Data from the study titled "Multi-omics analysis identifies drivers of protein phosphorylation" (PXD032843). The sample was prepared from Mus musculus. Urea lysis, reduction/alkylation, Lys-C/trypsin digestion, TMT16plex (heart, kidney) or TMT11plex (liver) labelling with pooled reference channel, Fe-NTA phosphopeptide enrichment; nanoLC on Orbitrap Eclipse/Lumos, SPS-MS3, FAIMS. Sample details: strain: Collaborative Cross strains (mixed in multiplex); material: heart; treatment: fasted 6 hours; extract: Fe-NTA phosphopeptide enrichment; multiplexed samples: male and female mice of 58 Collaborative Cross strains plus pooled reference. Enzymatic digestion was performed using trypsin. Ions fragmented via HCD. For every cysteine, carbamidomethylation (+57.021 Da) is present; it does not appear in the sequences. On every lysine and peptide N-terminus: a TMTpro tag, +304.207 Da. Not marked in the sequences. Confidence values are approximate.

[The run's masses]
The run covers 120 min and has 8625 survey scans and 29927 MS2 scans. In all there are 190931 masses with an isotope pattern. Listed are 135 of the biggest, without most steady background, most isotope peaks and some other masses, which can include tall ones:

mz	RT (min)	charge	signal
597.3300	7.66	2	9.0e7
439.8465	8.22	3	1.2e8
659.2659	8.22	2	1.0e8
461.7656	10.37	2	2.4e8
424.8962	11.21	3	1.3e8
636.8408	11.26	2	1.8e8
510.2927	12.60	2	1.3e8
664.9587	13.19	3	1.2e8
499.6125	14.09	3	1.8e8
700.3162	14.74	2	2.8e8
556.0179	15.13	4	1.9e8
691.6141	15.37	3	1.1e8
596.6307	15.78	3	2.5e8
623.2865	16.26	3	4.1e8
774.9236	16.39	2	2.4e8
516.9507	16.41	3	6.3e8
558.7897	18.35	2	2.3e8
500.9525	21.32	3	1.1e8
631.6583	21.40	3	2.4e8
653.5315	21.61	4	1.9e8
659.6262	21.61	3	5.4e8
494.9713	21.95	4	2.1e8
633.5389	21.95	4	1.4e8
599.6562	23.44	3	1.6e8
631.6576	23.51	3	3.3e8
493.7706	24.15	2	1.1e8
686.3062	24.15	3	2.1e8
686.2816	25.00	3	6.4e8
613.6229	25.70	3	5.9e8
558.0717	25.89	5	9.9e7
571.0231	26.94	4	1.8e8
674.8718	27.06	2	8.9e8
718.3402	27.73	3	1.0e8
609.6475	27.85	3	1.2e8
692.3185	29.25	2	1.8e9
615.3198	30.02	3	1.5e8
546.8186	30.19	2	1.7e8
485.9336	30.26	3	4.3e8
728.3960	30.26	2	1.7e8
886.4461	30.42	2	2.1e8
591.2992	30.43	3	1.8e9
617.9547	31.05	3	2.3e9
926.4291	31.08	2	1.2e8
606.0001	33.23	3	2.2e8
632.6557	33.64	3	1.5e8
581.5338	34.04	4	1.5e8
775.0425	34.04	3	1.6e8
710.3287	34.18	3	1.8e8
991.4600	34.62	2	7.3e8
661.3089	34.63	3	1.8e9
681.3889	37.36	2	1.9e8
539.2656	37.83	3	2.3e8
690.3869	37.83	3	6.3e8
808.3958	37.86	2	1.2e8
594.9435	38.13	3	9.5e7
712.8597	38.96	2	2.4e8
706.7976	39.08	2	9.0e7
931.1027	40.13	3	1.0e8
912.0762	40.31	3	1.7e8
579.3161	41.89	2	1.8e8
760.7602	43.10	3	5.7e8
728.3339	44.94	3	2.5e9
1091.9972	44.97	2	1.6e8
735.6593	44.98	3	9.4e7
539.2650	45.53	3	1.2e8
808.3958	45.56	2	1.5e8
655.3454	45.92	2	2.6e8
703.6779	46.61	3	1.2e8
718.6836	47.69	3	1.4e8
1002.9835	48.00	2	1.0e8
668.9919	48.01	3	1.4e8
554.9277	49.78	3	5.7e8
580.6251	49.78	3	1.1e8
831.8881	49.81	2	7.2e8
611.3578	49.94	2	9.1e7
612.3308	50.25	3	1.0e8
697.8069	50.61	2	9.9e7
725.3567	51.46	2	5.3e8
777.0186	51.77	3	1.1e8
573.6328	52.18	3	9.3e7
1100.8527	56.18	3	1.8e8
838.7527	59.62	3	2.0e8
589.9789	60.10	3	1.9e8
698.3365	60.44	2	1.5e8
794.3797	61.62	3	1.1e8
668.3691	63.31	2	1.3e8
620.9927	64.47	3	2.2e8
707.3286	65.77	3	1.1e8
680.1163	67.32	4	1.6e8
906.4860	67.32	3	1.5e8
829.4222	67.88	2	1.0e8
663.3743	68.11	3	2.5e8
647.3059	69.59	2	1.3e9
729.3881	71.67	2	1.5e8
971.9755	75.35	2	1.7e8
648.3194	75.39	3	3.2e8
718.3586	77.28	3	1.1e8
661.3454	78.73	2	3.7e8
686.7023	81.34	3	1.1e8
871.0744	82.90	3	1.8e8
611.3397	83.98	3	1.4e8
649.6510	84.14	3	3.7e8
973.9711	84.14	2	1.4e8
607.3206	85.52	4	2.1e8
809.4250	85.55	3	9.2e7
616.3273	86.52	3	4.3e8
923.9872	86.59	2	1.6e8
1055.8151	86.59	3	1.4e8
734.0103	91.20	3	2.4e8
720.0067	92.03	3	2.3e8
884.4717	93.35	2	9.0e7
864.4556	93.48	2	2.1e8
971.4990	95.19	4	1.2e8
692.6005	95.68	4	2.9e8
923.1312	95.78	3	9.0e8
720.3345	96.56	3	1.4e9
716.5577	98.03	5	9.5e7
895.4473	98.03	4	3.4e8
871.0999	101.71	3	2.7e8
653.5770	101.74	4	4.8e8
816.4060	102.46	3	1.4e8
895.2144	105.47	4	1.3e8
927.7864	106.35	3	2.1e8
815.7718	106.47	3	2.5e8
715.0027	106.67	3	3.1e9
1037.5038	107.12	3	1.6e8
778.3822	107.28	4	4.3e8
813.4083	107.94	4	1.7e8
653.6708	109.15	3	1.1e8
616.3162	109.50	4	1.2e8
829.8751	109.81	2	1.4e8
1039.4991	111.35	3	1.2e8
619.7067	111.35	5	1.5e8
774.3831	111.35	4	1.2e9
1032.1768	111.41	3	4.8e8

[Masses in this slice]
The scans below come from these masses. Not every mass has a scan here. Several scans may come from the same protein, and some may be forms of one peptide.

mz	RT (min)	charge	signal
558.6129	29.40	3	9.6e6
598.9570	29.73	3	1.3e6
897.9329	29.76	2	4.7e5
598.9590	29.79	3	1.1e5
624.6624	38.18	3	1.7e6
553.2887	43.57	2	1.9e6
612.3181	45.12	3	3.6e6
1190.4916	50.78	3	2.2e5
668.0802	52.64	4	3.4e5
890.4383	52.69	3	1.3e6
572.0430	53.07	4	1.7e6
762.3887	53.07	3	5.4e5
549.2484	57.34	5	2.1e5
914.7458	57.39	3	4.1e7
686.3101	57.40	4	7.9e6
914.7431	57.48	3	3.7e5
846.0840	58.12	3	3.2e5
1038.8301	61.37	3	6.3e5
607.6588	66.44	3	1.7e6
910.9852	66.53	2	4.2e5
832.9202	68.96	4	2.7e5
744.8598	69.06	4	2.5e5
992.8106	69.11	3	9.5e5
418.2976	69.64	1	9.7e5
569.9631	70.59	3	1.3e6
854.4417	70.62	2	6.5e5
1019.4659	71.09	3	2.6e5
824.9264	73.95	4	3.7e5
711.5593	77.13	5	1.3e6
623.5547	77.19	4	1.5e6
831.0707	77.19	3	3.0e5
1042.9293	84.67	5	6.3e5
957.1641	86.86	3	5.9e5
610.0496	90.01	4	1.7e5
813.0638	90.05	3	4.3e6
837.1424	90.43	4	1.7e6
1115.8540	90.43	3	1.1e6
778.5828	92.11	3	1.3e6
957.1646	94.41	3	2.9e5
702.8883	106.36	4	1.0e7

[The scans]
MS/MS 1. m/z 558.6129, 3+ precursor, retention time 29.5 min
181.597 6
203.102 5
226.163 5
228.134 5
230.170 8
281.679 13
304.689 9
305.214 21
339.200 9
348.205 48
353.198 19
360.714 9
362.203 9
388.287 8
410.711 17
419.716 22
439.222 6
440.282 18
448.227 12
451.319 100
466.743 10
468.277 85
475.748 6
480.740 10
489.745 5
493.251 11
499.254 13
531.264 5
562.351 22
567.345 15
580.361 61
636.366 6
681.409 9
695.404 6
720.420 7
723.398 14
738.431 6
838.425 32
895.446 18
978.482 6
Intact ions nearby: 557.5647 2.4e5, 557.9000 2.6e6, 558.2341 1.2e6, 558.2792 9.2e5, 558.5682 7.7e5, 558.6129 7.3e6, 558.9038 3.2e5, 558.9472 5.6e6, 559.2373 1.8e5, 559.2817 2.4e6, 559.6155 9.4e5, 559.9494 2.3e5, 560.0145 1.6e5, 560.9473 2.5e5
Interpreted peaks: 226.163 -> y1^2; 281.679 -> y2-H2O^2; 305.214 -> cleaved tag; 360.714 -> y4-H2O^2; 440.282 -> a1; 451.319 -> y1; 468.277 -> b1; 562.351 -> y2-H2O; 567.345 -> b2; 580.361 -> y2; 636.366 -> b3-H3PO4; 681.409 -> y3; 720.420 -> y4-H2O; 723.398 -> b4-H3PO4; 738.431 -> y4; 838.425 -> b5-H3PO4; 895.446 -> b6-H3PO4
Rank 1: YVS(+79.97)SDGTEK
P(correct): 0.65
Not ruled out: YVSS(+79.97)DGTEK 0.35
Source protein: Ankyrin-2 (Ank2, Q8C8R3)

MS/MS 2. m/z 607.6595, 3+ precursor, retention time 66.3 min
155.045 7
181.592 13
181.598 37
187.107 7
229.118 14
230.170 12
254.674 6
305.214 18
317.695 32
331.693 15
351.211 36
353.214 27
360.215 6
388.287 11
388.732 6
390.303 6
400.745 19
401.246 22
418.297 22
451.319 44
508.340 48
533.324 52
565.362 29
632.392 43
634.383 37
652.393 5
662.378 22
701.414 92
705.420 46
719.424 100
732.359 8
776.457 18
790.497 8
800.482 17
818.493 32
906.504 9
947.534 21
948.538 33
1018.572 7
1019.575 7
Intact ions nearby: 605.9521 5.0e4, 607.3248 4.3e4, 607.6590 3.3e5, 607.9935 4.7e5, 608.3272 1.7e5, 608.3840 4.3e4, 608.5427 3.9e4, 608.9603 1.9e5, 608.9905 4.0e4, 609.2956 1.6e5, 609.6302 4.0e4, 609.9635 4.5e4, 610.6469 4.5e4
Interpreted peaks: 187.107 -> internal-VS; 229.118 -> internal-VE; 254.674 -> y2^2; 305.214 -> cleaved tag; 317.695 -> y4-H3PO4^2; 353.214 -> y5-H3PO4^2; 388.732 -> y6-H3PO4^2; 390.303 -> a1; 418.297 -> b1; 451.319 -> y1; 508.340 -> y2; 533.324 -> b2; 565.362 -> y3; 632.392 -> b3; 634.383 -> y4-H3PO4; 701.414 -> b4-H2O; 705.420 -> y5-H3PO4; 719.424 -> b4; 732.359 -> y4; 776.457 -> y6-H3PO4; 790.497 -> a5; 800.482 -> b5-H2O; 818.493 -> b5; 947.534 -> b6; 1018.572 -> b7; 1019.575 -> b7 isotope
Rank 1: IDVSVEAAS(+79.97)GGK
P(correct): 0.99
Source protein: Dihydrolipoyl dehydrogenase, mitochondrial (Dld, O08749)

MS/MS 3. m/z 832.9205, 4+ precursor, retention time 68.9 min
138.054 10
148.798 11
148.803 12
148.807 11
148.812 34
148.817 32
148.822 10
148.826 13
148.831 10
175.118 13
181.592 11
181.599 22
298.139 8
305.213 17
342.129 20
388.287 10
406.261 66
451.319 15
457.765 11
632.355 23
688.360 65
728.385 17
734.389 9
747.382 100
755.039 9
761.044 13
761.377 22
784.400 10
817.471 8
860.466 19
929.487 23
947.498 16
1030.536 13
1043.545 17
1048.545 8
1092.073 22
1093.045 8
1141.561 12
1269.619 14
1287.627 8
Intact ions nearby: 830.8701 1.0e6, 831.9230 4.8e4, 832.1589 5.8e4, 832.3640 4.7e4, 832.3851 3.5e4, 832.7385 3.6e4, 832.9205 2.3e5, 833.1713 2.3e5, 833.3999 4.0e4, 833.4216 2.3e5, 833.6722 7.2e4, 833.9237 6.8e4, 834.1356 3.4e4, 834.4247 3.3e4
Interpreted peaks: 175.118 -> y1; 305.213 -> cleaved tag; 342.129 -> internal-PED; 406.261 -> b1; 632.355 -> b3; 688.360 -> y6; 747.382 -> b4; 761.044 -> y17^3; 761.377 -> y17^3 isotope; 817.471 -> internal-PEGTK; 860.466 -> b5; 929.487 -> b6-H2O; 947.498 -> b6; 1030.536 -> b7-H2O; 1043.545 -> y16-H3PO4^2; 1048.545 -> b7; 1092.073 -> y17-H3PO4^2; 1269.619 -> y11-H3PO4
Rank 1: TPEDISTPPEGTKPCLQT(+79.97)PVTSER
P(correct): 0.85
Not ruled out: anything else 0.15
Source protein: Ankyrin-2 (Ank2, Q8C8R3)

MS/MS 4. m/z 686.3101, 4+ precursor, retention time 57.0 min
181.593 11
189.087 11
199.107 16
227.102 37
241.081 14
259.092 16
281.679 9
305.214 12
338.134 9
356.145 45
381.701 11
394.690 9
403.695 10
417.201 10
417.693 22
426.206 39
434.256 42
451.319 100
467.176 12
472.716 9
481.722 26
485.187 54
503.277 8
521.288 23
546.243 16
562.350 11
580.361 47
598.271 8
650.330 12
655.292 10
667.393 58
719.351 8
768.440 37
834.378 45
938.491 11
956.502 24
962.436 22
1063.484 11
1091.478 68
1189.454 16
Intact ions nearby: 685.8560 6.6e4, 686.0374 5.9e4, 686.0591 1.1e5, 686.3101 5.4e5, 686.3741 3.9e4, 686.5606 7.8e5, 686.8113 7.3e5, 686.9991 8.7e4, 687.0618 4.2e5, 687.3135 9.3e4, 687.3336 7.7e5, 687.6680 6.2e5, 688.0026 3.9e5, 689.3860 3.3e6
Interpreted peaks: 189.087 -> internal-TS; 199.107 -> internal-EP-CO; 227.102 -> internal-EP; 241.081 -> internal-EE-H2O; 259.092 -> internal-EE; 281.679 -> y2-H2O^2; 305.214 -> cleaved tag; 338.134 -> internal-EPE-H2O; 356.145 -> internal-EPE; 434.256 -> b1; 451.319 -> y1; 485.187 -> internal-EPEE; 503.277 -> b2-H2O; 521.288 -> b2; 562.350 -> y2-H2O; 580.361 -> y2; 598.271 -> internal-PEEEI; 650.330 -> b3; 655.292 -> internal-PEEEIG; 667.393 -> y3; 719.351 -> b4-H3PO4; 768.440 -> y4; 834.378 -> b5-H3PO4; 938.491 -> y6-H2O; 956.502 -> y6; 962.436 -> b6-H3PO4; 1091.478 -> b7-H3PO4; 1189.454 -> b7
Rank 1: ESES(+79.97)DQEPEEEIGMTSEK
P(correct): 0.99
Source protein: Ankyrin-2 (Ank2, Q8C8R3)

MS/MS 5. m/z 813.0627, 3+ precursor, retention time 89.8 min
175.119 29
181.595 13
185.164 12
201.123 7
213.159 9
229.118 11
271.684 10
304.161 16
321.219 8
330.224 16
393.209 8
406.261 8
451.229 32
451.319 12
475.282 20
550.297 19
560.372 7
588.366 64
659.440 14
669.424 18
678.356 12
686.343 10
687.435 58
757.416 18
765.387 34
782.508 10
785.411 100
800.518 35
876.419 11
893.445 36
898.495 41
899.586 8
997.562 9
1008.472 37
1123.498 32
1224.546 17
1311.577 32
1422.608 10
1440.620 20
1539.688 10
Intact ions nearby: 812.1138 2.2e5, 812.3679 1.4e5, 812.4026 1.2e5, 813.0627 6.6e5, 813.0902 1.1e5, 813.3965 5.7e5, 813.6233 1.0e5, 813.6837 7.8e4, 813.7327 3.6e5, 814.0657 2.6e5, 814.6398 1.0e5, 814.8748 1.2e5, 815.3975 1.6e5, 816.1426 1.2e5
Interpreted peaks: 175.119 -> y1; 185.164 -> internal-LV-CO; 201.123 -> internal-VE-CO; 213.159 -> internal-LV; 229.118 -> internal-VE; 304.161 -> y2; 406.261 -> b1; 451.229 -> y3; 475.282 -> b2-H3PO4; 550.297 -> y4; 588.366 -> b3-H3PO4; 678.356 -> y5; 686.343 -> b3; 687.435 -> b4-H3PO4; 757.416 -> a4; 765.387 -> y6; 785.411 -> b4; 800.518 -> b5-H3PO4; 876.419 -> y15^2; 893.445 -> y7; 898.495 -> b5; 899.586 -> b6-H3PO4; 997.562 -> b6; 1008.472 -> y8; 1123.498 -> y9; 1224.546 -> y10; 1311.577 -> y11; 1422.608 -> y12-H2O; 1440.620 -> y12; 1539.688 -> y13
Rank 1: TS(+79.97)LVIVESTDDQSQVFER
P(correct): 0.98
Source protein: Ankyrin-2 (Ank2, Q8C8R3)

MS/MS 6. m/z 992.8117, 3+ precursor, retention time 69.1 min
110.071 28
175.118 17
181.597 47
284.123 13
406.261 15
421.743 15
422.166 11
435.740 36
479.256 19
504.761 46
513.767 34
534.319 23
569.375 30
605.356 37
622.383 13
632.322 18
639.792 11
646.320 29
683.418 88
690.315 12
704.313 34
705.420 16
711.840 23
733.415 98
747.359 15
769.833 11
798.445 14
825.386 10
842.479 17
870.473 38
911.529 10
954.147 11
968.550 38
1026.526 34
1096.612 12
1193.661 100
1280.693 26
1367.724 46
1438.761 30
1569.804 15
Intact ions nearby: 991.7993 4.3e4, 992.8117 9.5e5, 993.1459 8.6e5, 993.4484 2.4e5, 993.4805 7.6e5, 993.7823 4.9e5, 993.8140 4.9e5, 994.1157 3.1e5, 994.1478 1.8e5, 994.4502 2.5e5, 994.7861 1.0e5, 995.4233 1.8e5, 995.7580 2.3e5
Interpreted peaks: 110.071 -> imm H; 175.118 -> y1; 284.123 -> internal-PGE; 406.261 -> b1; 435.740 -> b5^2; 479.256 -> b6^2; 513.767 -> b7-H3PO4^2; 534.319 -> b2; 569.375 -> y5; 605.356 -> b3; 639.792 -> b9^2; 683.418 -> y6; 704.313 -> b10^2; 705.420 -> a4; 733.415 -> b4; 769.833 -> b11^2; 798.445 -> y7; 842.479 -> a5; 870.473 -> b5; 911.529 -> y8; 968.550 -> y9; 1026.526 -> b7-H3PO4; 1096.612 -> y10; 1193.661 -> y11; 1280.693 -> y12; 1367.724 -> y13; 1438.761 -> y14; 1569.804 -> y15
Rank 1: TQAQHSS(+79.97)PGEMASSPQGLDNPALLR
P(correct): 0.95
Source protein: Protein DDI1 homolog 2 (Ddi2, A2ADY9)

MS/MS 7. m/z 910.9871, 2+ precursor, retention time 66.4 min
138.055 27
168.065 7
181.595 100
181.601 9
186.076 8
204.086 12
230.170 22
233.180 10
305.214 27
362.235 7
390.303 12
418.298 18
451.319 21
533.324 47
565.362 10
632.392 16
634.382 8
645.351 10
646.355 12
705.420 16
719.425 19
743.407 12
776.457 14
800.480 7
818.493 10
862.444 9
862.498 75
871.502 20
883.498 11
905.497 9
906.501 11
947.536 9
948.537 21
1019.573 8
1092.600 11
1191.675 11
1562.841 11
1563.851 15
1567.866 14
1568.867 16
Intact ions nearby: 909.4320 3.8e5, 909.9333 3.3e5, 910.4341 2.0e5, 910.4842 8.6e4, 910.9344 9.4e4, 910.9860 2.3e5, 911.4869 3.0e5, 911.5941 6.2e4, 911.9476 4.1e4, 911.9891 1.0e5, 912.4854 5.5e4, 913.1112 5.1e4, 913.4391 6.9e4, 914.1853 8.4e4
Same neutral mass as scan 2, at another charge and at about the same time. Recurring here: that scan's b1, b2, b3, b4, b5, b6, y1 and y3.
Interpreted peaks: 305.214 -> cleaved tag; 390.303 -> a1; 418.298 -> b1; 451.319 -> y1; 533.324 -> b2; 565.362 -> y3; 632.392 -> b3; 634.382 -> y4-H3PO4; 705.420 -> y5-H3PO4; 719.425 -> b4; 776.457 -> y6-H3PO4; 800.480 -> b5-H2O; 818.493 -> b5; 905.497 -> y7-H3PO4; 906.501 -> y7-H3PO4 isotope; 947.536 -> b6
Rank 1: IDVSVEAAS(+79.97)GGK
P(correct): 0.99
Source protein: Dihydrolipoyl dehydrogenase, mitochondrial (Dld, O08749)

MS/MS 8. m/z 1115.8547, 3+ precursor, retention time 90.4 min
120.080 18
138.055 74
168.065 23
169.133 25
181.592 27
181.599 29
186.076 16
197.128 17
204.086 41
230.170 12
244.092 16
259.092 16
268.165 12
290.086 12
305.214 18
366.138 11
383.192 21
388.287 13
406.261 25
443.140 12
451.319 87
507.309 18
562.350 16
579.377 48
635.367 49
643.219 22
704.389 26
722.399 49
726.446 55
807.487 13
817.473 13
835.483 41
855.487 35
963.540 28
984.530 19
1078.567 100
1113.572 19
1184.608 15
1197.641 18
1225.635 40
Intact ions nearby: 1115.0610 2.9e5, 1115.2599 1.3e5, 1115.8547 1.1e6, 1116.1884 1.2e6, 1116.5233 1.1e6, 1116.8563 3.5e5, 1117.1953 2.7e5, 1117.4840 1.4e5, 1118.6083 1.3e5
Interpreted peaks: 120.080 -> imm F; 169.133 -> internal-PV-CO; 197.128 -> internal-PV; 244.092 -> internal-QD; 259.092 -> internal-EE; 268.165 -> internal-PVA; 305.214 -> cleaved tag; 383.192 -> internal-PVAD; 406.261 -> b1; 451.319 -> y1; 507.309 -> b2; 562.350 -> y2-NH3; 579.377 -> y2; 635.367 -> b3; 704.389 -> b4-H2O; 722.399 -> b4; 726.446 -> y3; 807.487 -> a5; 817.473 -> b5-H2O; 835.483 -> b5; 855.487 -> y4; 963.540 -> b6; 984.530 -> y5; 1078.567 -> b7; 1113.572 -> y6; 1184.608 -> y7; 1197.641 -> a8; 1225.635 -> b8
Rank 1: TTQSLQDFPVADS(+79.97)EEEAEEEFQK
P(correct): 0.99
Source protein: Tuftelin-interacting protein 11 (Tfip11, Q9ERA6)

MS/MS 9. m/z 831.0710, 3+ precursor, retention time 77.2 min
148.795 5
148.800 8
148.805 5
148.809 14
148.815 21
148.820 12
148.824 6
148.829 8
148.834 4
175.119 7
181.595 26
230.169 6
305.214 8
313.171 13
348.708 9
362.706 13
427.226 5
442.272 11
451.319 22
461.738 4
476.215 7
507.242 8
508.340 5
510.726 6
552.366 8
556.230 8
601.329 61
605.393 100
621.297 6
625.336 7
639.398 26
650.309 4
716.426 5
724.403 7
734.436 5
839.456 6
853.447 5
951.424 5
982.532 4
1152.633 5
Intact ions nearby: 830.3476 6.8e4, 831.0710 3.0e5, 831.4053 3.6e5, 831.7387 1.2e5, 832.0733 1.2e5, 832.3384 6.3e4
Interpreted peaks: 305.214 -> cleaved tag; 313.171 -> b3-H3PO4^2; 362.706 -> b4-H3PO4^2; 427.226 -> b5-H3PO4^2; 442.272 -> b1; 451.319 -> y1; 476.215 -> b5^2; 507.242 -> b6-H3PO4^2; 552.366 -> y2; 556.230 -> b6^2; 621.297 -> b8-H3PO4^2; 625.336 -> b3-H3PO4; 639.398 -> y3; 724.403 -> b4-H3PO4; 853.447 -> b5-H3PO4; 951.424 -> b5; 982.532 -> y6; 1152.633 -> y8
Rank 1: HNS(+79.97)VECLDGLDDISTK
P(correct): 0.99
Source protein: G protein-activated inward rectifier potassium channel 1 (Kcnj3, P63250)

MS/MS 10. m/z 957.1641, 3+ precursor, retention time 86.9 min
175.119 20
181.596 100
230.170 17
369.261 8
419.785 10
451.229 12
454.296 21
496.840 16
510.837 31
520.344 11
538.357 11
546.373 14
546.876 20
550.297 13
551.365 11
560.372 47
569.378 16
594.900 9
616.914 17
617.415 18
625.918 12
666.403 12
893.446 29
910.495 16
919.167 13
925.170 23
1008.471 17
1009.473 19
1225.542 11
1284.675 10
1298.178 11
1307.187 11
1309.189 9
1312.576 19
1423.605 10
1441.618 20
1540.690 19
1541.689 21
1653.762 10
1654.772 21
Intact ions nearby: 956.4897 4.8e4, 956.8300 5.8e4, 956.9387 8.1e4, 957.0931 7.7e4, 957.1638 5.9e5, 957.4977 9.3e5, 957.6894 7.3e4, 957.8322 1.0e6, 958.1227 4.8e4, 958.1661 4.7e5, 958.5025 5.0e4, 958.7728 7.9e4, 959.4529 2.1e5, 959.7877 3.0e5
Compared with scan 5, the neutral mass is about 432.30 Da heavier. Recurring here: scan 5's y1, y3, y4, y7 and y8.
Interpreted peaks: 175.119 -> y1; 369.261 -> b1^2; 419.785 -> b2^2; 451.229 -> y3; 454.296 -> b3-H3PO4^2; 510.837 -> b4-H3PO4^2; 550.297 -> y4; 560.372 -> b5-H3PO4^2; 616.914 -> b6-H3PO4^2; 617.415 -> b6-H3PO4^2 isotope; 893.446 -> y7; 1008.471 -> y8; 1009.473 -> y8 isotope; 1423.605 -> y12-NH3
Rank 1: KTS(+79.97)LVIVESTDDQSQVFER
P(correct): 0.90
Source protein: Ankyrin-2 (Ank2, Q8C8R3)

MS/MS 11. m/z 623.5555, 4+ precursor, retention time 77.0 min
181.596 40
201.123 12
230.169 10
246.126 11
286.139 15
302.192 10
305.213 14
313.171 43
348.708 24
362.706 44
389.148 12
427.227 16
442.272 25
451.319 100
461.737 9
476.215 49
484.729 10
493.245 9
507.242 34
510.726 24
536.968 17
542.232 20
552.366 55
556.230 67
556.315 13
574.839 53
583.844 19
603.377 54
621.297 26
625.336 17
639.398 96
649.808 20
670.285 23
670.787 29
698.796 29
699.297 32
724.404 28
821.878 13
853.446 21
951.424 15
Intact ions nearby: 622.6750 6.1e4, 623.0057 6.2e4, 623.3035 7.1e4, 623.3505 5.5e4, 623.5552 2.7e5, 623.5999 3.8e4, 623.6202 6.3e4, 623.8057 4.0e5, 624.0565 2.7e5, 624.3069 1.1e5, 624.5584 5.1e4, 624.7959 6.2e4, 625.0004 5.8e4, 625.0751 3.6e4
The same neutral mass as scan 9, at another charge and at about the same time. The peaks in common include that scan's b1, b5, b5^2, b6^2, y1, y2 and y3.
Interpreted peaks: 201.123 -> internal-IS; 286.139 -> internal-LDG; 305.213 -> cleaved tag; 313.171 -> b3-H3PO4^2; 362.706 -> b4-H3PO4^2; 389.148 -> internal-VEC; 427.227 -> b5-H3PO4^2; 442.272 -> b1; 451.319 -> y1; 476.215 -> b5^2; 484.729 -> y14^4; 507.242 -> b6-H3PO4^2; 552.366 -> y2; 556.230 -> b6^2; 556.315 -> b2; 621.297 -> b8-H3PO4^2; 625.336 -> b3-H3PO4; 639.398 -> y3; 649.808 -> b9-H3PO4^2; 670.285 -> b8^2; 670.787 -> b8^2 isotope; 698.796 -> b9^2; 699.297 -> b9^2 isotope; 724.404 -> b4-H3PO4; 853.446 -> b5-H3PO4; 951.424 -> b5
Rank 1: HNS(+79.97)VECLDGLDDISTK
P(correct): 0.99
Source protein: G protein-activated inward rectifier potassium channel 1 (Kcnj3, P63250)

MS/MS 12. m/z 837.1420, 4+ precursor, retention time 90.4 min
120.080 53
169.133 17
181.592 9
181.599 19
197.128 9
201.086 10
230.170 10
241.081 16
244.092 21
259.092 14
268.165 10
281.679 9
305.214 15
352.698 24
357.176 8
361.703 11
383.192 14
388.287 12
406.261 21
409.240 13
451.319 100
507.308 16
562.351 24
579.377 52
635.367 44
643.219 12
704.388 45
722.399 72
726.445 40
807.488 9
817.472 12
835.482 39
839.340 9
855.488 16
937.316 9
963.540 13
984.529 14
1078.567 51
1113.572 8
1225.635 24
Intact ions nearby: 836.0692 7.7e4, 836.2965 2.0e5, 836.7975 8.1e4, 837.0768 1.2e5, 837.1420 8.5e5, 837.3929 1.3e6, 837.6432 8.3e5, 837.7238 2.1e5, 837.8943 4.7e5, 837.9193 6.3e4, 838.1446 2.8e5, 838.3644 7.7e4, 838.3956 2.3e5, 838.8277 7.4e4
The same neutral mass as scan 8, in a different charge state and at about the same time. Recurring here: scan 8's b7, b8, y1, y2, y3, y4, y5 and y6.
Interpreted peaks: 120.080 -> imm F; 169.133 -> internal-PV-CO; 197.128 -> internal-PV; 201.086 -> internal-EA; 241.081 -> internal-EE-H2O; 244.092 -> internal-QD; 259.092 -> internal-EE; 268.165 -> internal-PVA; 281.679 -> y2-NH3^2; 305.214 -> cleaved tag; 357.176 -> internal-LQD; 383.192 -> internal-PVAD; 406.261 -> b1; 451.319 -> y1; 507.308 -> b2; 562.351 -> y2-NH3; 579.377 -> y2; 635.367 -> b3; 704.388 -> b4-H2O; 722.399 -> b4; 726.445 -> y3; 807.488 -> a5; 817.472 -> b5-H2O; 835.482 -> b5; 855.488 -> y4; 963.540 -> b6; 984.529 -> y5; 1078.567 -> b7; 1113.572 -> y6; 1225.635 -> b8
Rank 1: TTQSLQDFPVADS(+79.97)EEEAEEEFQK
P(correct): 0.99
Source protein: Tuftelin-interacting protein 11 (Tfip11, Q9ERA6)

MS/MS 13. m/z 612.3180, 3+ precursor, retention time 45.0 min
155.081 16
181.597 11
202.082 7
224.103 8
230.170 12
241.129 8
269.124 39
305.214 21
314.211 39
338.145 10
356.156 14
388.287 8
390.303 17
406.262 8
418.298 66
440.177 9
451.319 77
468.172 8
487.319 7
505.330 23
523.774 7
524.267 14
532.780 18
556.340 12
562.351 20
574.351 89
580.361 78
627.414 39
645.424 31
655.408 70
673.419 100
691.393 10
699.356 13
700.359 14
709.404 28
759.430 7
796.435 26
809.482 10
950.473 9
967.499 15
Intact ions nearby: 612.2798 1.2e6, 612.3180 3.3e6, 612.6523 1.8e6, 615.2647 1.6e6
Interpreted peaks: 155.081 -> internal-PG; 202.082 -> internal-NS; 269.124 -> internal-PGN; 305.214 -> cleaved tag; 356.156 -> internal-PGNS; 390.303 -> a1; 418.298 -> b1; 451.319 -> y1; 487.319 -> b2-H2O; 505.330 -> b2; 523.774 -> y7-H2O^2; 524.267 -> y7-NH3^2; 532.780 -> y7^2; 562.351 -> y2-H2O; 574.351 -> b3-H3PO4; 580.361 -> y2; 673.419 -> b4-H3PO4; 691.393 -> y3-H2O; 709.404 -> y3; 796.435 -> y4; 950.473 -> y6-NH3; 967.499 -> y6
Rank 1: ISS(+79.97)VPGNSEEK
P(correct): 0.98
Source protein: G protein-activated inward rectifier potassium channel 1 (Kcnj3, P63250)

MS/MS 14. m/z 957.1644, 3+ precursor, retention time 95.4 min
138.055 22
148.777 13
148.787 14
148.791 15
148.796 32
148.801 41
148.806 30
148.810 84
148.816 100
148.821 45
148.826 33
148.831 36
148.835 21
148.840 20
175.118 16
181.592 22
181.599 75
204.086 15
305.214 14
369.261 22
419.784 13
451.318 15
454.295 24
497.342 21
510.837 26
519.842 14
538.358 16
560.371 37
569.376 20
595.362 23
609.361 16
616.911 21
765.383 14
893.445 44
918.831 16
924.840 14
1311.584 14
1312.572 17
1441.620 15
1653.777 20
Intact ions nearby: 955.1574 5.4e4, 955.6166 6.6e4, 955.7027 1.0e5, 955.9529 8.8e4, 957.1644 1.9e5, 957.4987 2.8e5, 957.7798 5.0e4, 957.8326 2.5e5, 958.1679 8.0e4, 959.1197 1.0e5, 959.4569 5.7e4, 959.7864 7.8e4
Same precursor as scan 10, but 8 min later. Shared peaks include scan 10's b1^2, b2^2, y1 and y7.
Interpreted peaks: 175.118 -> y1; 305.214 -> cleaved tag; 369.261 -> b1^2; 419.784 -> b2^2; 454.295 -> b3-H3PO4^2; 510.837 -> b4-H3PO4^2; 560.371 -> b5-H3PO4^2; 609.361 -> b5^2; 616.911 -> b6-H3PO4^2; 765.383 -> y6; 893.445 -> y7; 1311.584 -> y11
Rank 1: KTS(+79.97)LVIVESTDDQSQVFER
P(correct): 0.95
Not ruled out: KT(+79.97)SLVIVESTDDQSQVFER 0.05
Source protein: Ankyrin-2 (Ank2, Q8C8R3)

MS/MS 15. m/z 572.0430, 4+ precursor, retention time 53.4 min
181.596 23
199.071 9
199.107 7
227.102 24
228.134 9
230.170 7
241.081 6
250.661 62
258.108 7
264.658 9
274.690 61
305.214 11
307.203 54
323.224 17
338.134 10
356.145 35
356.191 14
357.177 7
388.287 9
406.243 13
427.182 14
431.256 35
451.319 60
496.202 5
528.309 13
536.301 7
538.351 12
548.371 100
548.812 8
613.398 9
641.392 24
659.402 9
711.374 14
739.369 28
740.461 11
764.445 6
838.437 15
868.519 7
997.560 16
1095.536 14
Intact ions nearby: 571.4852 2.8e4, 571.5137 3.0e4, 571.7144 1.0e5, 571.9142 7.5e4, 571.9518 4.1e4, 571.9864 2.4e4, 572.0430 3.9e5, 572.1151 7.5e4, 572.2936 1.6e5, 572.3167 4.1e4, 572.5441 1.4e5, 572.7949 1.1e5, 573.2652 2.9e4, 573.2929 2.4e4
Interpreted peaks: 199.107 -> internal-EP-CO; 227.102 -> internal-EP; 228.134 -> internal-VQ; 258.108 -> internal-QE; 274.690 -> y2^2; 305.214 -> cleaved tag; 338.134 -> internal-EPE-H2O; 356.145 -> internal-EPE; 357.177 -> internal-VQE; 427.182 -> internal-PEEA; 431.256 -> b2-H3PO4; 451.319 -> y1; 528.309 -> b3-H3PO4; 548.371 -> y2; 641.392 -> b4-H3PO4; 659.402 -> y3-H2O; 711.374 -> a4; 739.369 -> b4; 740.461 -> b5-H3PO4; 764.445 -> y4; 838.437 -> b5; 868.519 -> b6-H3PO4; 997.560 -> b7-H3PO4; 1095.536 -> b7
Rank 1: GS(+79.97)PIVQEPEEASEPK
P(correct): 0.99
Source protein: Ankyrin-2 (Ank2, Q8C8R3)

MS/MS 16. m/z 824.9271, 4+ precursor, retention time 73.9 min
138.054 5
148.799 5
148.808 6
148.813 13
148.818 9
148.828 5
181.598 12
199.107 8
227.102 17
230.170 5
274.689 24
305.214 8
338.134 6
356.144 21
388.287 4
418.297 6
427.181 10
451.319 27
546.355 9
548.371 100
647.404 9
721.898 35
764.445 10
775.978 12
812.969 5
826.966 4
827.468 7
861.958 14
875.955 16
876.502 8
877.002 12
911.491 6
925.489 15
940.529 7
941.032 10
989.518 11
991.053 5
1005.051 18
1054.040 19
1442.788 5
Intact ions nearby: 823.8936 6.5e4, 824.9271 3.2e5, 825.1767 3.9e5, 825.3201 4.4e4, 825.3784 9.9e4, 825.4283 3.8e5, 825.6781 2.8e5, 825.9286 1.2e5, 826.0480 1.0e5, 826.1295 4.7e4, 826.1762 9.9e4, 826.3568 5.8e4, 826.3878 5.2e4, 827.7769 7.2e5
Compared with scan 15, this peptide measures about 1011.54 Da heavier. The peaks in common include scan 15's y1, y2, y2^2 and y4.
Interpreted peaks: 199.107 -> internal-TP; 227.102 -> internal-EP; 274.689 -> y2^2; 305.214 -> cleaved tag; 338.134 -> internal-EPE-H2O; 356.144 -> internal-EPE; 418.297 -> b1; 427.181 -> internal-PEEA; 451.319 -> y1; 546.355 -> b2; 548.371 -> y2; 647.404 -> b3; 721.898 -> b11-H3PO4^2; 764.445 -> y4; 826.966 -> b13-H3PO4^2; 827.468 -> b13-H3PO4^2 isotope; 875.955 -> b13^2; 876.502 -> b14-H3PO4^2; 877.002 -> b14-H3PO4^2 isotope; 925.489 -> b14^2; 940.529 -> b15-H3PO4^2; 941.032 -> b15-H3PO4^2 isotope; 989.518 -> b15^2; 1005.051 -> b16-H3PO4^2; 1054.040 -> b16^2; 1442.788 -> b11-H3PO4
Rank 1: LQTPVTSERGS(+79.97)PIVQEPEEASEPK
P(correct): 0.65
Not ruled out: LQTPVTS(+79.97)ERGSPIVQEPEEASEPK 0.15; LQTPVT(+79.97)SERGSPIVQEPEEASEPK 0.10
Source protein: Ankyrin-2 (Ank2, Q8C8R3)

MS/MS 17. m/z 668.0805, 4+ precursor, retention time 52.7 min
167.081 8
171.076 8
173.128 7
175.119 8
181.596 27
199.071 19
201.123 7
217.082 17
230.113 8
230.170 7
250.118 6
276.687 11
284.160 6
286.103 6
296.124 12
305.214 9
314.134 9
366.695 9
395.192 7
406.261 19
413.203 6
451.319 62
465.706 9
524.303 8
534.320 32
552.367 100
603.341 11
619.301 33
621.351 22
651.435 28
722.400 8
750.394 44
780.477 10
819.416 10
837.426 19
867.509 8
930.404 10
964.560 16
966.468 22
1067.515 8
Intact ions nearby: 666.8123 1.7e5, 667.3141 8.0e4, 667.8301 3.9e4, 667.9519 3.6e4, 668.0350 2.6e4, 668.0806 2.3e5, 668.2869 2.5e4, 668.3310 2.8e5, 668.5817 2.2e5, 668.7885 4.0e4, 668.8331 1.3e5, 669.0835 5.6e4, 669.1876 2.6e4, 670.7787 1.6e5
Interpreted peaks: 173.128 -> internal-SL-CO; 199.071 -> internal-SE-H2O; 201.123 -> internal-SL; 217.082 -> internal-SE; 230.113 -> internal-TQ; 276.687 -> y2^2; 296.124 -> internal-PSE-H2O; 305.214 -> cleaved tag; 314.134 -> internal-PSE; 406.261 -> b1; 413.203 -> internal-PSEV; 451.319 -> y1; 524.303 -> y7-H3PO4^2; 534.320 -> b2; 552.367 -> y2; 603.341 -> b3-H2O; 621.351 -> b3; 651.435 -> y3; 722.400 -> a4; 750.394 -> b4; 780.477 -> y4; 819.416 -> b5-H2O; 837.426 -> b5; 867.509 -> y5; 964.560 -> y6; 966.468 -> b6; 1067.515 -> b7
Rank 1: TQSESETQESLT(+79.97)PSEVTK
P(correct): 0.90
Not ruled out: TQSESETQES(+79.97)LTPSEVTK 0.05
Source protein: Ankyrin-2 (Ank2, Q8C8R3)

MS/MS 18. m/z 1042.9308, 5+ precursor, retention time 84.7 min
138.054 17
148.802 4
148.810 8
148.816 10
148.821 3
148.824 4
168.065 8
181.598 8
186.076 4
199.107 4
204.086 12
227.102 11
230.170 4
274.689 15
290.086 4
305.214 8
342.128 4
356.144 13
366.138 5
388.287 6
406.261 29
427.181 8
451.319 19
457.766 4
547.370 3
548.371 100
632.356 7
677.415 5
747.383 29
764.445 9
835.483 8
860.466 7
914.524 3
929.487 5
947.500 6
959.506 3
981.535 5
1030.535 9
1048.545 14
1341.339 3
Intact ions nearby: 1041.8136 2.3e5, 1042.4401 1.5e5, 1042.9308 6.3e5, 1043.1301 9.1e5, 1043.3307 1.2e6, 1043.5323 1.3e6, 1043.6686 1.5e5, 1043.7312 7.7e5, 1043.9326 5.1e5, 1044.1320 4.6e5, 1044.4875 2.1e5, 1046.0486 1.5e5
Interpreted peaks: 199.107 -> internal-TP; 227.102 -> internal-PE; 274.689 -> y2^2; 305.214 -> cleaved tag; 342.128 -> internal-PED; 356.144 -> internal-EPE; 406.261 -> b1; 427.181 -> internal-PEEA; 451.319 -> y1; 548.371 -> y2; 632.356 -> b3; 677.415 -> y3; 747.383 -> b4; 764.445 -> y4; 835.483 -> y5; 860.466 -> b5; 914.524 -> internal-PPEGTK; 929.487 -> b6-H2O; 947.500 -> b6; 981.535 -> b13^2; 1030.535 -> b7-H2O; 1048.545 -> b7
Rank 1: TPEDISTPPEGTKPCLQTPVTSERGS(+79.97)PIVQEPEEASEPK
P(correct): 0.50
Not ruled out: TPEDISTPPEGTKPCLQT(+79.97)PVTSERGSPIVQEPEEASEPK 0.20; TPEDISTPPEGTKPCLQTPVTS(+79.97)ERGSPIVQEPEEASEPK 0.10; TPEDISTPPEGTKPCLQTPVT(+79.97)SERGSPIVQEPEEASEPK 0.05
Source protein: Ankyrin-2 (Ank2, Q8C8R3)

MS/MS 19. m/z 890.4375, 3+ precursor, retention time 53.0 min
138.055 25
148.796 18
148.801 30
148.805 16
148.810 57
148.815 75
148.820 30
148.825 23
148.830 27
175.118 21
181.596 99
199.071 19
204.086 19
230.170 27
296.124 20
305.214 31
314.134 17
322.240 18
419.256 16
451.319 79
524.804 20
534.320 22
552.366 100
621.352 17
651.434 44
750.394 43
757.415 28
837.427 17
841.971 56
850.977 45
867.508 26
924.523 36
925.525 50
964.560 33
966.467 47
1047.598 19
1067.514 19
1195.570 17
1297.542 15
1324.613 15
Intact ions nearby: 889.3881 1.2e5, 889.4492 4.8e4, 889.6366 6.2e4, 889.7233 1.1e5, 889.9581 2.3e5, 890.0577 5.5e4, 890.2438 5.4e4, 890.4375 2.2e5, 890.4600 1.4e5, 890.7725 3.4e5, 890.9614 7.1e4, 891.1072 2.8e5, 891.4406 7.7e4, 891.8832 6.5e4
The same neutral mass as scan 17, in a different charge state and at about the same time. Shared peaks include that scan's b5, b6, b7, y1, y2, y3, y5 and y6.
Interpreted peaks: 296.124 -> internal-PSE-H2O; 305.214 -> cleaved tag; 314.134 -> internal-PSE; 451.319 -> y1; 534.320 -> b2; 552.366 -> y2; 621.352 -> b3; 651.434 -> y3; 750.394 -> b4; 837.427 -> b5; 867.508 -> y5; 964.560 -> y6; 966.467 -> b6; 1047.598 -> y7-H3PO4; 1067.514 -> b7; 1195.570 -> b8; 1324.613 -> b9
Rank 1: TQSESETQESLT(+79.97)PSEVTK
P(correct): 0.95
Not ruled out: TQSESETQES(+79.97)LTPSEVTK 0.05
Source protein: Ankyrin-2 (Ank2, Q8C8R3)

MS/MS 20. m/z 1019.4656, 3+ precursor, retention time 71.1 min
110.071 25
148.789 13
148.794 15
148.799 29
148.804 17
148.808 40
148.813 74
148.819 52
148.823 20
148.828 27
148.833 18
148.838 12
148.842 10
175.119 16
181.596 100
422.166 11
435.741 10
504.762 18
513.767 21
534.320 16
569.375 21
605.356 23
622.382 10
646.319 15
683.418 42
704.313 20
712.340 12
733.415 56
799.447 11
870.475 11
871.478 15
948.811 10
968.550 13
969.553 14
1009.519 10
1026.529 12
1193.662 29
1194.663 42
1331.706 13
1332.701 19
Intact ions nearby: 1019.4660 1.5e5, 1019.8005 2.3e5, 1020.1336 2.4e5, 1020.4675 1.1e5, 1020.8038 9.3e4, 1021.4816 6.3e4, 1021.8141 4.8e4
Interpreted peaks: 110.071 -> imm H; 175.119 -> y1; 435.741 -> b5^2; 513.767 -> b7-H3PO4^2; 534.320 -> b2; 569.375 -> y5; 605.356 -> b3; 683.418 -> y6; 704.313 -> b10^2; 733.415 -> b4; 870.475 -> b5; 968.550 -> y9; 969.553 -> y9 isotope; 1026.529 -> b7-H3PO4; 1193.662 -> y11; 1194.663 -> y11 isotope
Rank 1: TQAQHSS(+79.97)PGEMASS(+79.97)PQGLDNPALLR
P(correct): 0.50
Not ruled out: TQAQHS(+79.97)SPGEMASS(+79.97)PQGLDNPALLR 0.25; TQAQHSS(+79.97)PGEMAS(+79.97)SPQGLDNPALLR 0.10; TQAQHS(+79.97)SPGEMAS(+79.97)SPQGLDNPALLR 0.05
Source protein: Protein DDI1 homolog 2 (Ddi2, A2ADY9)

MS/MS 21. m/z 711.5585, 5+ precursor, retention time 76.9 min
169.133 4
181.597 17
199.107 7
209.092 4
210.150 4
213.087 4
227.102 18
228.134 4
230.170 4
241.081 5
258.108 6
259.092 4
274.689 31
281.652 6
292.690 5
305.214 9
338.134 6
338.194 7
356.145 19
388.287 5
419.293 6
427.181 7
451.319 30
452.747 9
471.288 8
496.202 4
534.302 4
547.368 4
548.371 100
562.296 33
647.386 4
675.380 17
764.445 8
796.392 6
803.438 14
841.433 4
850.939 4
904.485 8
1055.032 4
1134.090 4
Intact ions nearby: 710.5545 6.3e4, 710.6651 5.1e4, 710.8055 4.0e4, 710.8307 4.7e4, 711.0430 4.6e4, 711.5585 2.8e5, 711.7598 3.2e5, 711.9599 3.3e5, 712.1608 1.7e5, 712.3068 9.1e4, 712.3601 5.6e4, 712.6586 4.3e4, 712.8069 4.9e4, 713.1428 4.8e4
Against scan 15, the neutral mass is about 1268.61 Da heavier. The peaks in common include that scan's y1, y2, y2^2 and y4.
Interpreted peaks: 199.107 -> internal-TP; 209.092 -> internal-EP-H2O; 227.102 -> internal-EP; 228.134 -> internal-VQ; 241.081 -> internal-EE-H2O; 258.108 -> internal-QE; 259.092 -> internal-EE; 274.689 -> y2^2; 305.214 -> cleaved tag; 338.134 -> internal-EPE-H2O; 356.145 -> internal-EPE; 427.181 -> internal-PEEA; 451.319 -> y1; 534.302 -> a2; 548.371 -> y2; 562.296 -> b2; 647.386 -> a3; 675.380 -> b3; 764.445 -> y4; 803.438 -> b4; 904.485 -> b5
Rank 1: PCLQTPVTSERGS(+79.97)PIVQEPEEASEPK
P(correct): 0.65
Not ruled out: PCLQTPVTS(+79.97)ERGSPIVQEPEEASEPK 0.15; PCLQTPVT(+79.97)SERGSPIVQEPEEASEPK 0.10
Source protein: Ankyrin-2 (Ank2, Q8C8R3)

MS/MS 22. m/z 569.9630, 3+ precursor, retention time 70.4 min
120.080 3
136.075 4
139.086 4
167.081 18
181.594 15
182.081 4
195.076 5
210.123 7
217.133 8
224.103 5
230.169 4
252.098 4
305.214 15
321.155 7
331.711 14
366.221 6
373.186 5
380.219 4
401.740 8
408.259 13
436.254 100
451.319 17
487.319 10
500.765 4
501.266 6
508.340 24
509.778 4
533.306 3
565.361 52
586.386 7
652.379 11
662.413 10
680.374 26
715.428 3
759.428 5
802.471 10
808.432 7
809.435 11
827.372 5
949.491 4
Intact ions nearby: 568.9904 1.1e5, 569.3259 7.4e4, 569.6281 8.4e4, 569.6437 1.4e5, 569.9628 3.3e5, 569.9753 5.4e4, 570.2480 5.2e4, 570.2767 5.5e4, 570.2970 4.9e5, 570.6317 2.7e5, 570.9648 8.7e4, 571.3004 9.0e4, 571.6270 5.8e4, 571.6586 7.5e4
Interpreted peaks: 120.080 -> imm F; 305.214 -> cleaved tag; 331.711 -> y4^2; 366.221 -> y5-H3PO4^2; 373.186 -> internal-PFQ; 401.740 -> y6-H3PO4^2; 408.259 -> a1; 436.254 -> b1; 451.319 -> y1; 508.340 -> y2; 533.306 -> b2; 565.361 -> y3; 652.379 -> a3; 662.413 -> y4; 680.374 -> b3; 802.471 -> y6-H3PO4; 808.432 -> b4
Rank 1: MPFQAS(+79.97)PGGK
P(correct): 0.99
Source protein: Methyl-CpG-binding protein 2 (Mecp2, Q9Z2D6)

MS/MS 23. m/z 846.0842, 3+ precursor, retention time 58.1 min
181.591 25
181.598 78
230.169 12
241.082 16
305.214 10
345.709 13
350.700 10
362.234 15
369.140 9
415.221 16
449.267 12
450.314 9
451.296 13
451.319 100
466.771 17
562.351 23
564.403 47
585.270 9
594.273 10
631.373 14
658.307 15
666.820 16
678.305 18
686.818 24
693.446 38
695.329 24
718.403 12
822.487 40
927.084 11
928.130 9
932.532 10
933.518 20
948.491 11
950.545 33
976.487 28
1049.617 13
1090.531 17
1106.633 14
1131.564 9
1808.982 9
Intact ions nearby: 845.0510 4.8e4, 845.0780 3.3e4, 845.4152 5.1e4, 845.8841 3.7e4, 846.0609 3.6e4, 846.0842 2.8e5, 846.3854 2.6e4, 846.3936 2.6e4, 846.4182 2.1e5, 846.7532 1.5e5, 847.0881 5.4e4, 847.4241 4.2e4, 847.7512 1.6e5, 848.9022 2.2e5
Interpreted peaks: 305.214 -> cleaved tag; 362.234 -> b1; 449.267 -> b2; 451.319 -> y1; 466.771 -> y5-H2O^2; 562.351 -> b3; 564.403 -> y2; 631.373 -> b4-H3PO4; 693.446 -> y3; 718.403 -> b5-H3PO4; 822.487 -> y4; 932.532 -> y5-H2O; 933.518 -> y5-NH3; 950.545 -> y5; 976.487 -> b7-H3PO4; 1049.617 -> y6; 1090.531 -> b8-H3PO4; 1106.633 -> y7
Rank 1: GSLS(+79.97)SEENNQGVQEELK
P(correct): 0.65
Not ruled out: GSLSS(+79.97)EENNQGVQEELK 0.30
Source protein: Rab effector MyRIP (Myrip, Q8K3I4)

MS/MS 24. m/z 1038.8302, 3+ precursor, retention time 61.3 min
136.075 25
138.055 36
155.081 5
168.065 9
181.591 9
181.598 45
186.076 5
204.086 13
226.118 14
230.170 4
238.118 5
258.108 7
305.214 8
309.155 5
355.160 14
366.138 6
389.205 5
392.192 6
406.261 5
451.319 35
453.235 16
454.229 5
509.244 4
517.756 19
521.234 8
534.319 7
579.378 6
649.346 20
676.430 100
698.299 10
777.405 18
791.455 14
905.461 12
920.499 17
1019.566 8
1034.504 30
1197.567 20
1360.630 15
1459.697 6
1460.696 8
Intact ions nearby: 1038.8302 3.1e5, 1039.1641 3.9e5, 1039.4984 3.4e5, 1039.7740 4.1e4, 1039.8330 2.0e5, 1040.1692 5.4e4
Interpreted peaks: 136.075 -> imm Y; 155.081 -> internal-PG; 226.118 -> internal-PQ; 258.108 -> internal-QE; 305.214 -> cleaved tag; 355.160 -> internal-PGAE; 406.261 -> b1; 451.319 -> y1; 454.229 -> internal-PGAEV; 534.319 -> b2; 579.378 -> y2; 649.346 -> b3; 676.430 -> y3; 777.405 -> b4; 791.455 -> y4; 905.461 -> b5; 920.499 -> y5; 1019.566 -> y6; 1034.504 -> b6; 1197.567 -> b7; 1360.630 -> b8; 1459.697 -> b9; 1460.696 -> b9 isotope
Rank 1: TQDQQEYYVTT(+79.97)PGAEVEDPQK
P(correct): 0.85
Not ruled out: TQDQQEYYVT(+79.97)TPGAEVEDPQK 0.15
Source protein: Ankyrin-2 (Ank2, Q8C8R3)

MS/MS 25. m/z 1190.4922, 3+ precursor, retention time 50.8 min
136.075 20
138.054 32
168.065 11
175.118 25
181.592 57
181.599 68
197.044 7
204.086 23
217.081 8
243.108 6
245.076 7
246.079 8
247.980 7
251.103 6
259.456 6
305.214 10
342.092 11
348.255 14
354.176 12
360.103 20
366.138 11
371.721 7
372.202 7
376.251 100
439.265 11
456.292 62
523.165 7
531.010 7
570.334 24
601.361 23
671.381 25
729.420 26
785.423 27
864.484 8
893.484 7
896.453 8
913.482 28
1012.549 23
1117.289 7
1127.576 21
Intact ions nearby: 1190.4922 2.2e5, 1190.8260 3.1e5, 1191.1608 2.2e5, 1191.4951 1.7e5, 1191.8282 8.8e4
Interpreted peaks: 136.075 -> imm Y; 175.118 -> y1; 217.081 -> internal-ED-CO; 243.108 -> internal-QN; 245.076 -> internal-ED; 305.214 -> cleaved tag; 342.092 -> internal-DED-H2O; 348.255 -> a1; 354.176 -> internal-PQQ; 360.103 -> internal-DED; 376.251 -> b1; 439.265 -> y4-NH3; 456.292 -> y4; 523.165 -> internal-EDDY; 570.334 -> y5; 601.361 -> b3; 671.381 -> y6; 729.420 -> b4; 785.423 -> y7; 896.453 -> y8-NH3; 913.482 -> y8; 1012.549 -> y9; 1127.576 -> y10
Rank 1: APQQYS(+79.97)EDEDDYEDEDEDVQNTNPAIR
P(correct): 0.65
Not ruled out: APQQY(+79.97)SEDEDDYEDEDEDVQNTNPAIR 0.15; APQQYSEDEDDY(+79.97)EDEDEDVQNTNPAIR 0.05
Source protein: Ubiquitin carboxyl-terminal hydrolase BAP1 (Bap1, Q99PU7)

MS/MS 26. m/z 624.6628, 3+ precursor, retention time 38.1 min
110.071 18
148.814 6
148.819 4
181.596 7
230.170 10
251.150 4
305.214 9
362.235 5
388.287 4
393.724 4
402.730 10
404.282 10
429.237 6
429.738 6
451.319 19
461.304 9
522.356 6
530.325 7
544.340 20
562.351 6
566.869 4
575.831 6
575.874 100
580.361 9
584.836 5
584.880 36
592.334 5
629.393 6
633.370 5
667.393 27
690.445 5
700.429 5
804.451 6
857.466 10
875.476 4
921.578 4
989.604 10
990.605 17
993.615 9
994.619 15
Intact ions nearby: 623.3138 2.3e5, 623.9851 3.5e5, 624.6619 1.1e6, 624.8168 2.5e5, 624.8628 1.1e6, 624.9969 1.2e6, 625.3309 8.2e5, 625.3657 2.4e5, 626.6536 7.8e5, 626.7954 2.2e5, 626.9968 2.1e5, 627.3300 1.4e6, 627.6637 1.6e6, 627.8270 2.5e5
Interpreted peaks: 110.071 -> imm H; 305.214 -> cleaved tag; 393.724 -> y4-H2O^2; 402.730 -> y4^2; 404.282 -> b1; 451.319 -> y1; 461.304 -> b2; 544.340 -> b3-H3PO4; 562.351 -> y2-H2O; 580.361 -> y2; 667.393 -> y3; 804.451 -> y4; 857.466 -> b6-H3PO4
Rank 1: VGT(+79.97)PTDIHSEK
P(correct): 0.85
Not ruled out: VGTPT(+79.97)DIHSEK 0.15
Source protein: Ankyrin-2 (Ank2, Q8C8R3)

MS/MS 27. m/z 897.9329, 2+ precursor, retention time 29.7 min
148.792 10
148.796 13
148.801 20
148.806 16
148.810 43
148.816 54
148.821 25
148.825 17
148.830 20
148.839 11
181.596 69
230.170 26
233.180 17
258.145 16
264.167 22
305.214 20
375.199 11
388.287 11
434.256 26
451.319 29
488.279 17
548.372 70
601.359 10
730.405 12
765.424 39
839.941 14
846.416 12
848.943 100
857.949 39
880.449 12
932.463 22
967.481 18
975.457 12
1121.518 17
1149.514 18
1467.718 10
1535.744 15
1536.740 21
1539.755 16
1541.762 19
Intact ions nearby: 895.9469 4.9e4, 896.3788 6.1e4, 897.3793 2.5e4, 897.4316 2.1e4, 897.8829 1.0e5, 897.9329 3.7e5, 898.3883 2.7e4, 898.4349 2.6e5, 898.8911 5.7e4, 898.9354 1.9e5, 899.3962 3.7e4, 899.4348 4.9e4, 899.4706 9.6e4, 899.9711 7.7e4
Interpreted peaks: 305.214 -> cleaved tag; 451.319 -> y1; 488.279 -> b3-H3PO4; 548.372 -> y2; 601.359 -> b4-H3PO4; 730.405 -> b5-H3PO4; 765.424 -> y4; 848.943 -> parent-H3PO4^2; 880.449 -> y5; 932.463 -> b7-H3PO4; 967.481 -> y6; 1149.514 -> b9-H3PO4
Rank 1: GGS(+79.97)LESDGCPK
P(correct): 0.99
Source protein: Methyl-CpG-binding protein 2 (Mecp2, Q9Z2D6)

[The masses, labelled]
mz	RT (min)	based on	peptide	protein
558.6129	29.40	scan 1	YVS(+79.97)SDGTEK (site uncertain)	Ank2
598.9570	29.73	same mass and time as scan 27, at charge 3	GGS(+79.97)LESDGCPK	Mecp2
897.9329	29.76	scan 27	GGS(+79.97)LESDGCPK	Mecp2
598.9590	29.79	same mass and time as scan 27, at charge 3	GGS(+79.97)LESDGCPK	Mecp2
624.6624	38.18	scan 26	VGT(+79.97)PTDIHSEK (site uncertain)	Ank2
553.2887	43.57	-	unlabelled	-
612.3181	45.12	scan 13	ISS(+79.97)VPGNSEEK	Kcnj3
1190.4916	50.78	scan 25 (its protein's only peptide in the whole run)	APQQYS(+79.97)EDEDDYEDEDEDVQNTNPAIR (site uncertain)	Bap1 (rests on one peptide)
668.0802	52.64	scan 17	TQSESETQESLT(+79.97)PSEVTK (site uncertain)	Ank2
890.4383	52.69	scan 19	TQSESETQESLT(+79.97)PSEVTK (site uncertain)	Ank2
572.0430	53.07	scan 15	GS(+79.97)PIVQEPEEASEPK	Ank2
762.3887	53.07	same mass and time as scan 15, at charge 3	GS(+79.97)PIVQEPEEASEPK	Ank2
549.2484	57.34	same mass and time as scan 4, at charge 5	ESES(+79.97)DQEPEEEIGMTSEK	Ank2
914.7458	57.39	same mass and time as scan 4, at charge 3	ESES(+79.97)DQEPEEEIGMTSEK	Ank2
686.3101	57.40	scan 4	ESES(+79.97)DQEPEEEIGMTSEK	Ank2
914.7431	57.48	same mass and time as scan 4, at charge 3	ESES(+79.97)DQEPEEEIGMTSEK	Ank2
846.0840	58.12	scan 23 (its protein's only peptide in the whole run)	GSLS(+79.97)SEENNQGVQEELK (site uncertain)	Myrip (rests on one peptide)
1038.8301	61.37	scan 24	TQDQQEYYVTT(+79.97)PGAEVEDPQK (site uncertain)	Ank2
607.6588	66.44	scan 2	IDVSVEAAS(+79.97)GGK	Dld
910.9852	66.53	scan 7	IDVSVEAAS(+79.97)GGK	Dld
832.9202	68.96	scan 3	TPEDISTPPEGTKPCLQT(+79.97)PVTSER	Ank2
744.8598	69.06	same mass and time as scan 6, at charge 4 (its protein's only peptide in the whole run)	TQAQHSS(+79.97)PGEMASSPQGLDNPALLR	Ddi2 (rests on one peptide)
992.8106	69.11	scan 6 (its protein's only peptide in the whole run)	TQAQHSS(+79.97)PGEMASSPQGLDNPALLR	Ddi2 (rests on one peptide)
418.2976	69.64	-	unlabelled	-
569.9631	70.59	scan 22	MPFQAS(+79.97)PGGK	Mecp2
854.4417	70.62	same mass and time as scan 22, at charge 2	MPFQAS(+79.97)PGGK	Mecp2
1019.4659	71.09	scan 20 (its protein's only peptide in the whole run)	TQAQHSS(+79.97)PGEMASS(+79.97)PQGLDNPALLR (site uncertain)	Ddi2 (rests on one peptide)
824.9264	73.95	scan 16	LQTPVTSERGS(+79.97)PIVQEPEEASEPK (site uncertain)	Ank2
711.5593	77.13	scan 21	PCLQTPVTSERGS(+79.97)PIVQEPEEASEPK (site uncertain)	Ank2
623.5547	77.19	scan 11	HNS(+79.97)VECLDGLDDISTK	Kcnj3
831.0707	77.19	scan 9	HNS(+79.97)VECLDGLDDISTK	Kcnj3
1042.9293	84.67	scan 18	TPEDISTPPEGTKPCLQTPVTSERGS(+79.97)PIVQEPEEASEPK (site uncertain)	Ank2
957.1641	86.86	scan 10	KTS(+79.97)LVIVESTDDQSQVFER	Ank2
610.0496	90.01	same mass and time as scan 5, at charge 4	TS(+79.97)LVIVESTDDQSQVFER	Ank2
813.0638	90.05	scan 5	TS(+79.97)LVIVESTDDQSQVFER	Ank2
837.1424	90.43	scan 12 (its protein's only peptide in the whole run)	TTQSLQDFPVADS(+79.97)EEEAEEEFQK	Tfip11 (rests on one peptide)
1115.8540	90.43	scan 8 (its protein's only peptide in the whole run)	TTQSLQDFPVADS(+79.97)EEEAEEEFQK	Tfip11 (rests on one peptide)
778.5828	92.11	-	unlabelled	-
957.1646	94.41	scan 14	KTS(+79.97)LVIVESTDDQSQVFER (site uncertain)	Ank2
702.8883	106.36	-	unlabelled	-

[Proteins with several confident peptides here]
- Scans 1, 3, 4, 5, 10, 14, 15, 16, 17, 18, 19, 21, 24 and 26: 12 peptides of Ankyrin-2 (Ank2, Q8C8R3). These scans cover residues 1425-1442, 2230-2240, 2322-2339, 3708-3728, 3739-3777, 3784-3802 and 3848-3856 of its 3898 residues.
- Scans 9, 11 and 13: 2 peptides of G protein-activated inward rectifier potassium channel 1 (Kcnj3, P63250). These scans cover residues 383-398 and 440-450 of its 501 residues.
- Scans 22 and 27: 2 peptides of Methyl-CpG-binding protein 2 (Mecp2, Q9Z2D6). These scans cover residues 224-233 and 419-429 of its 484 residues.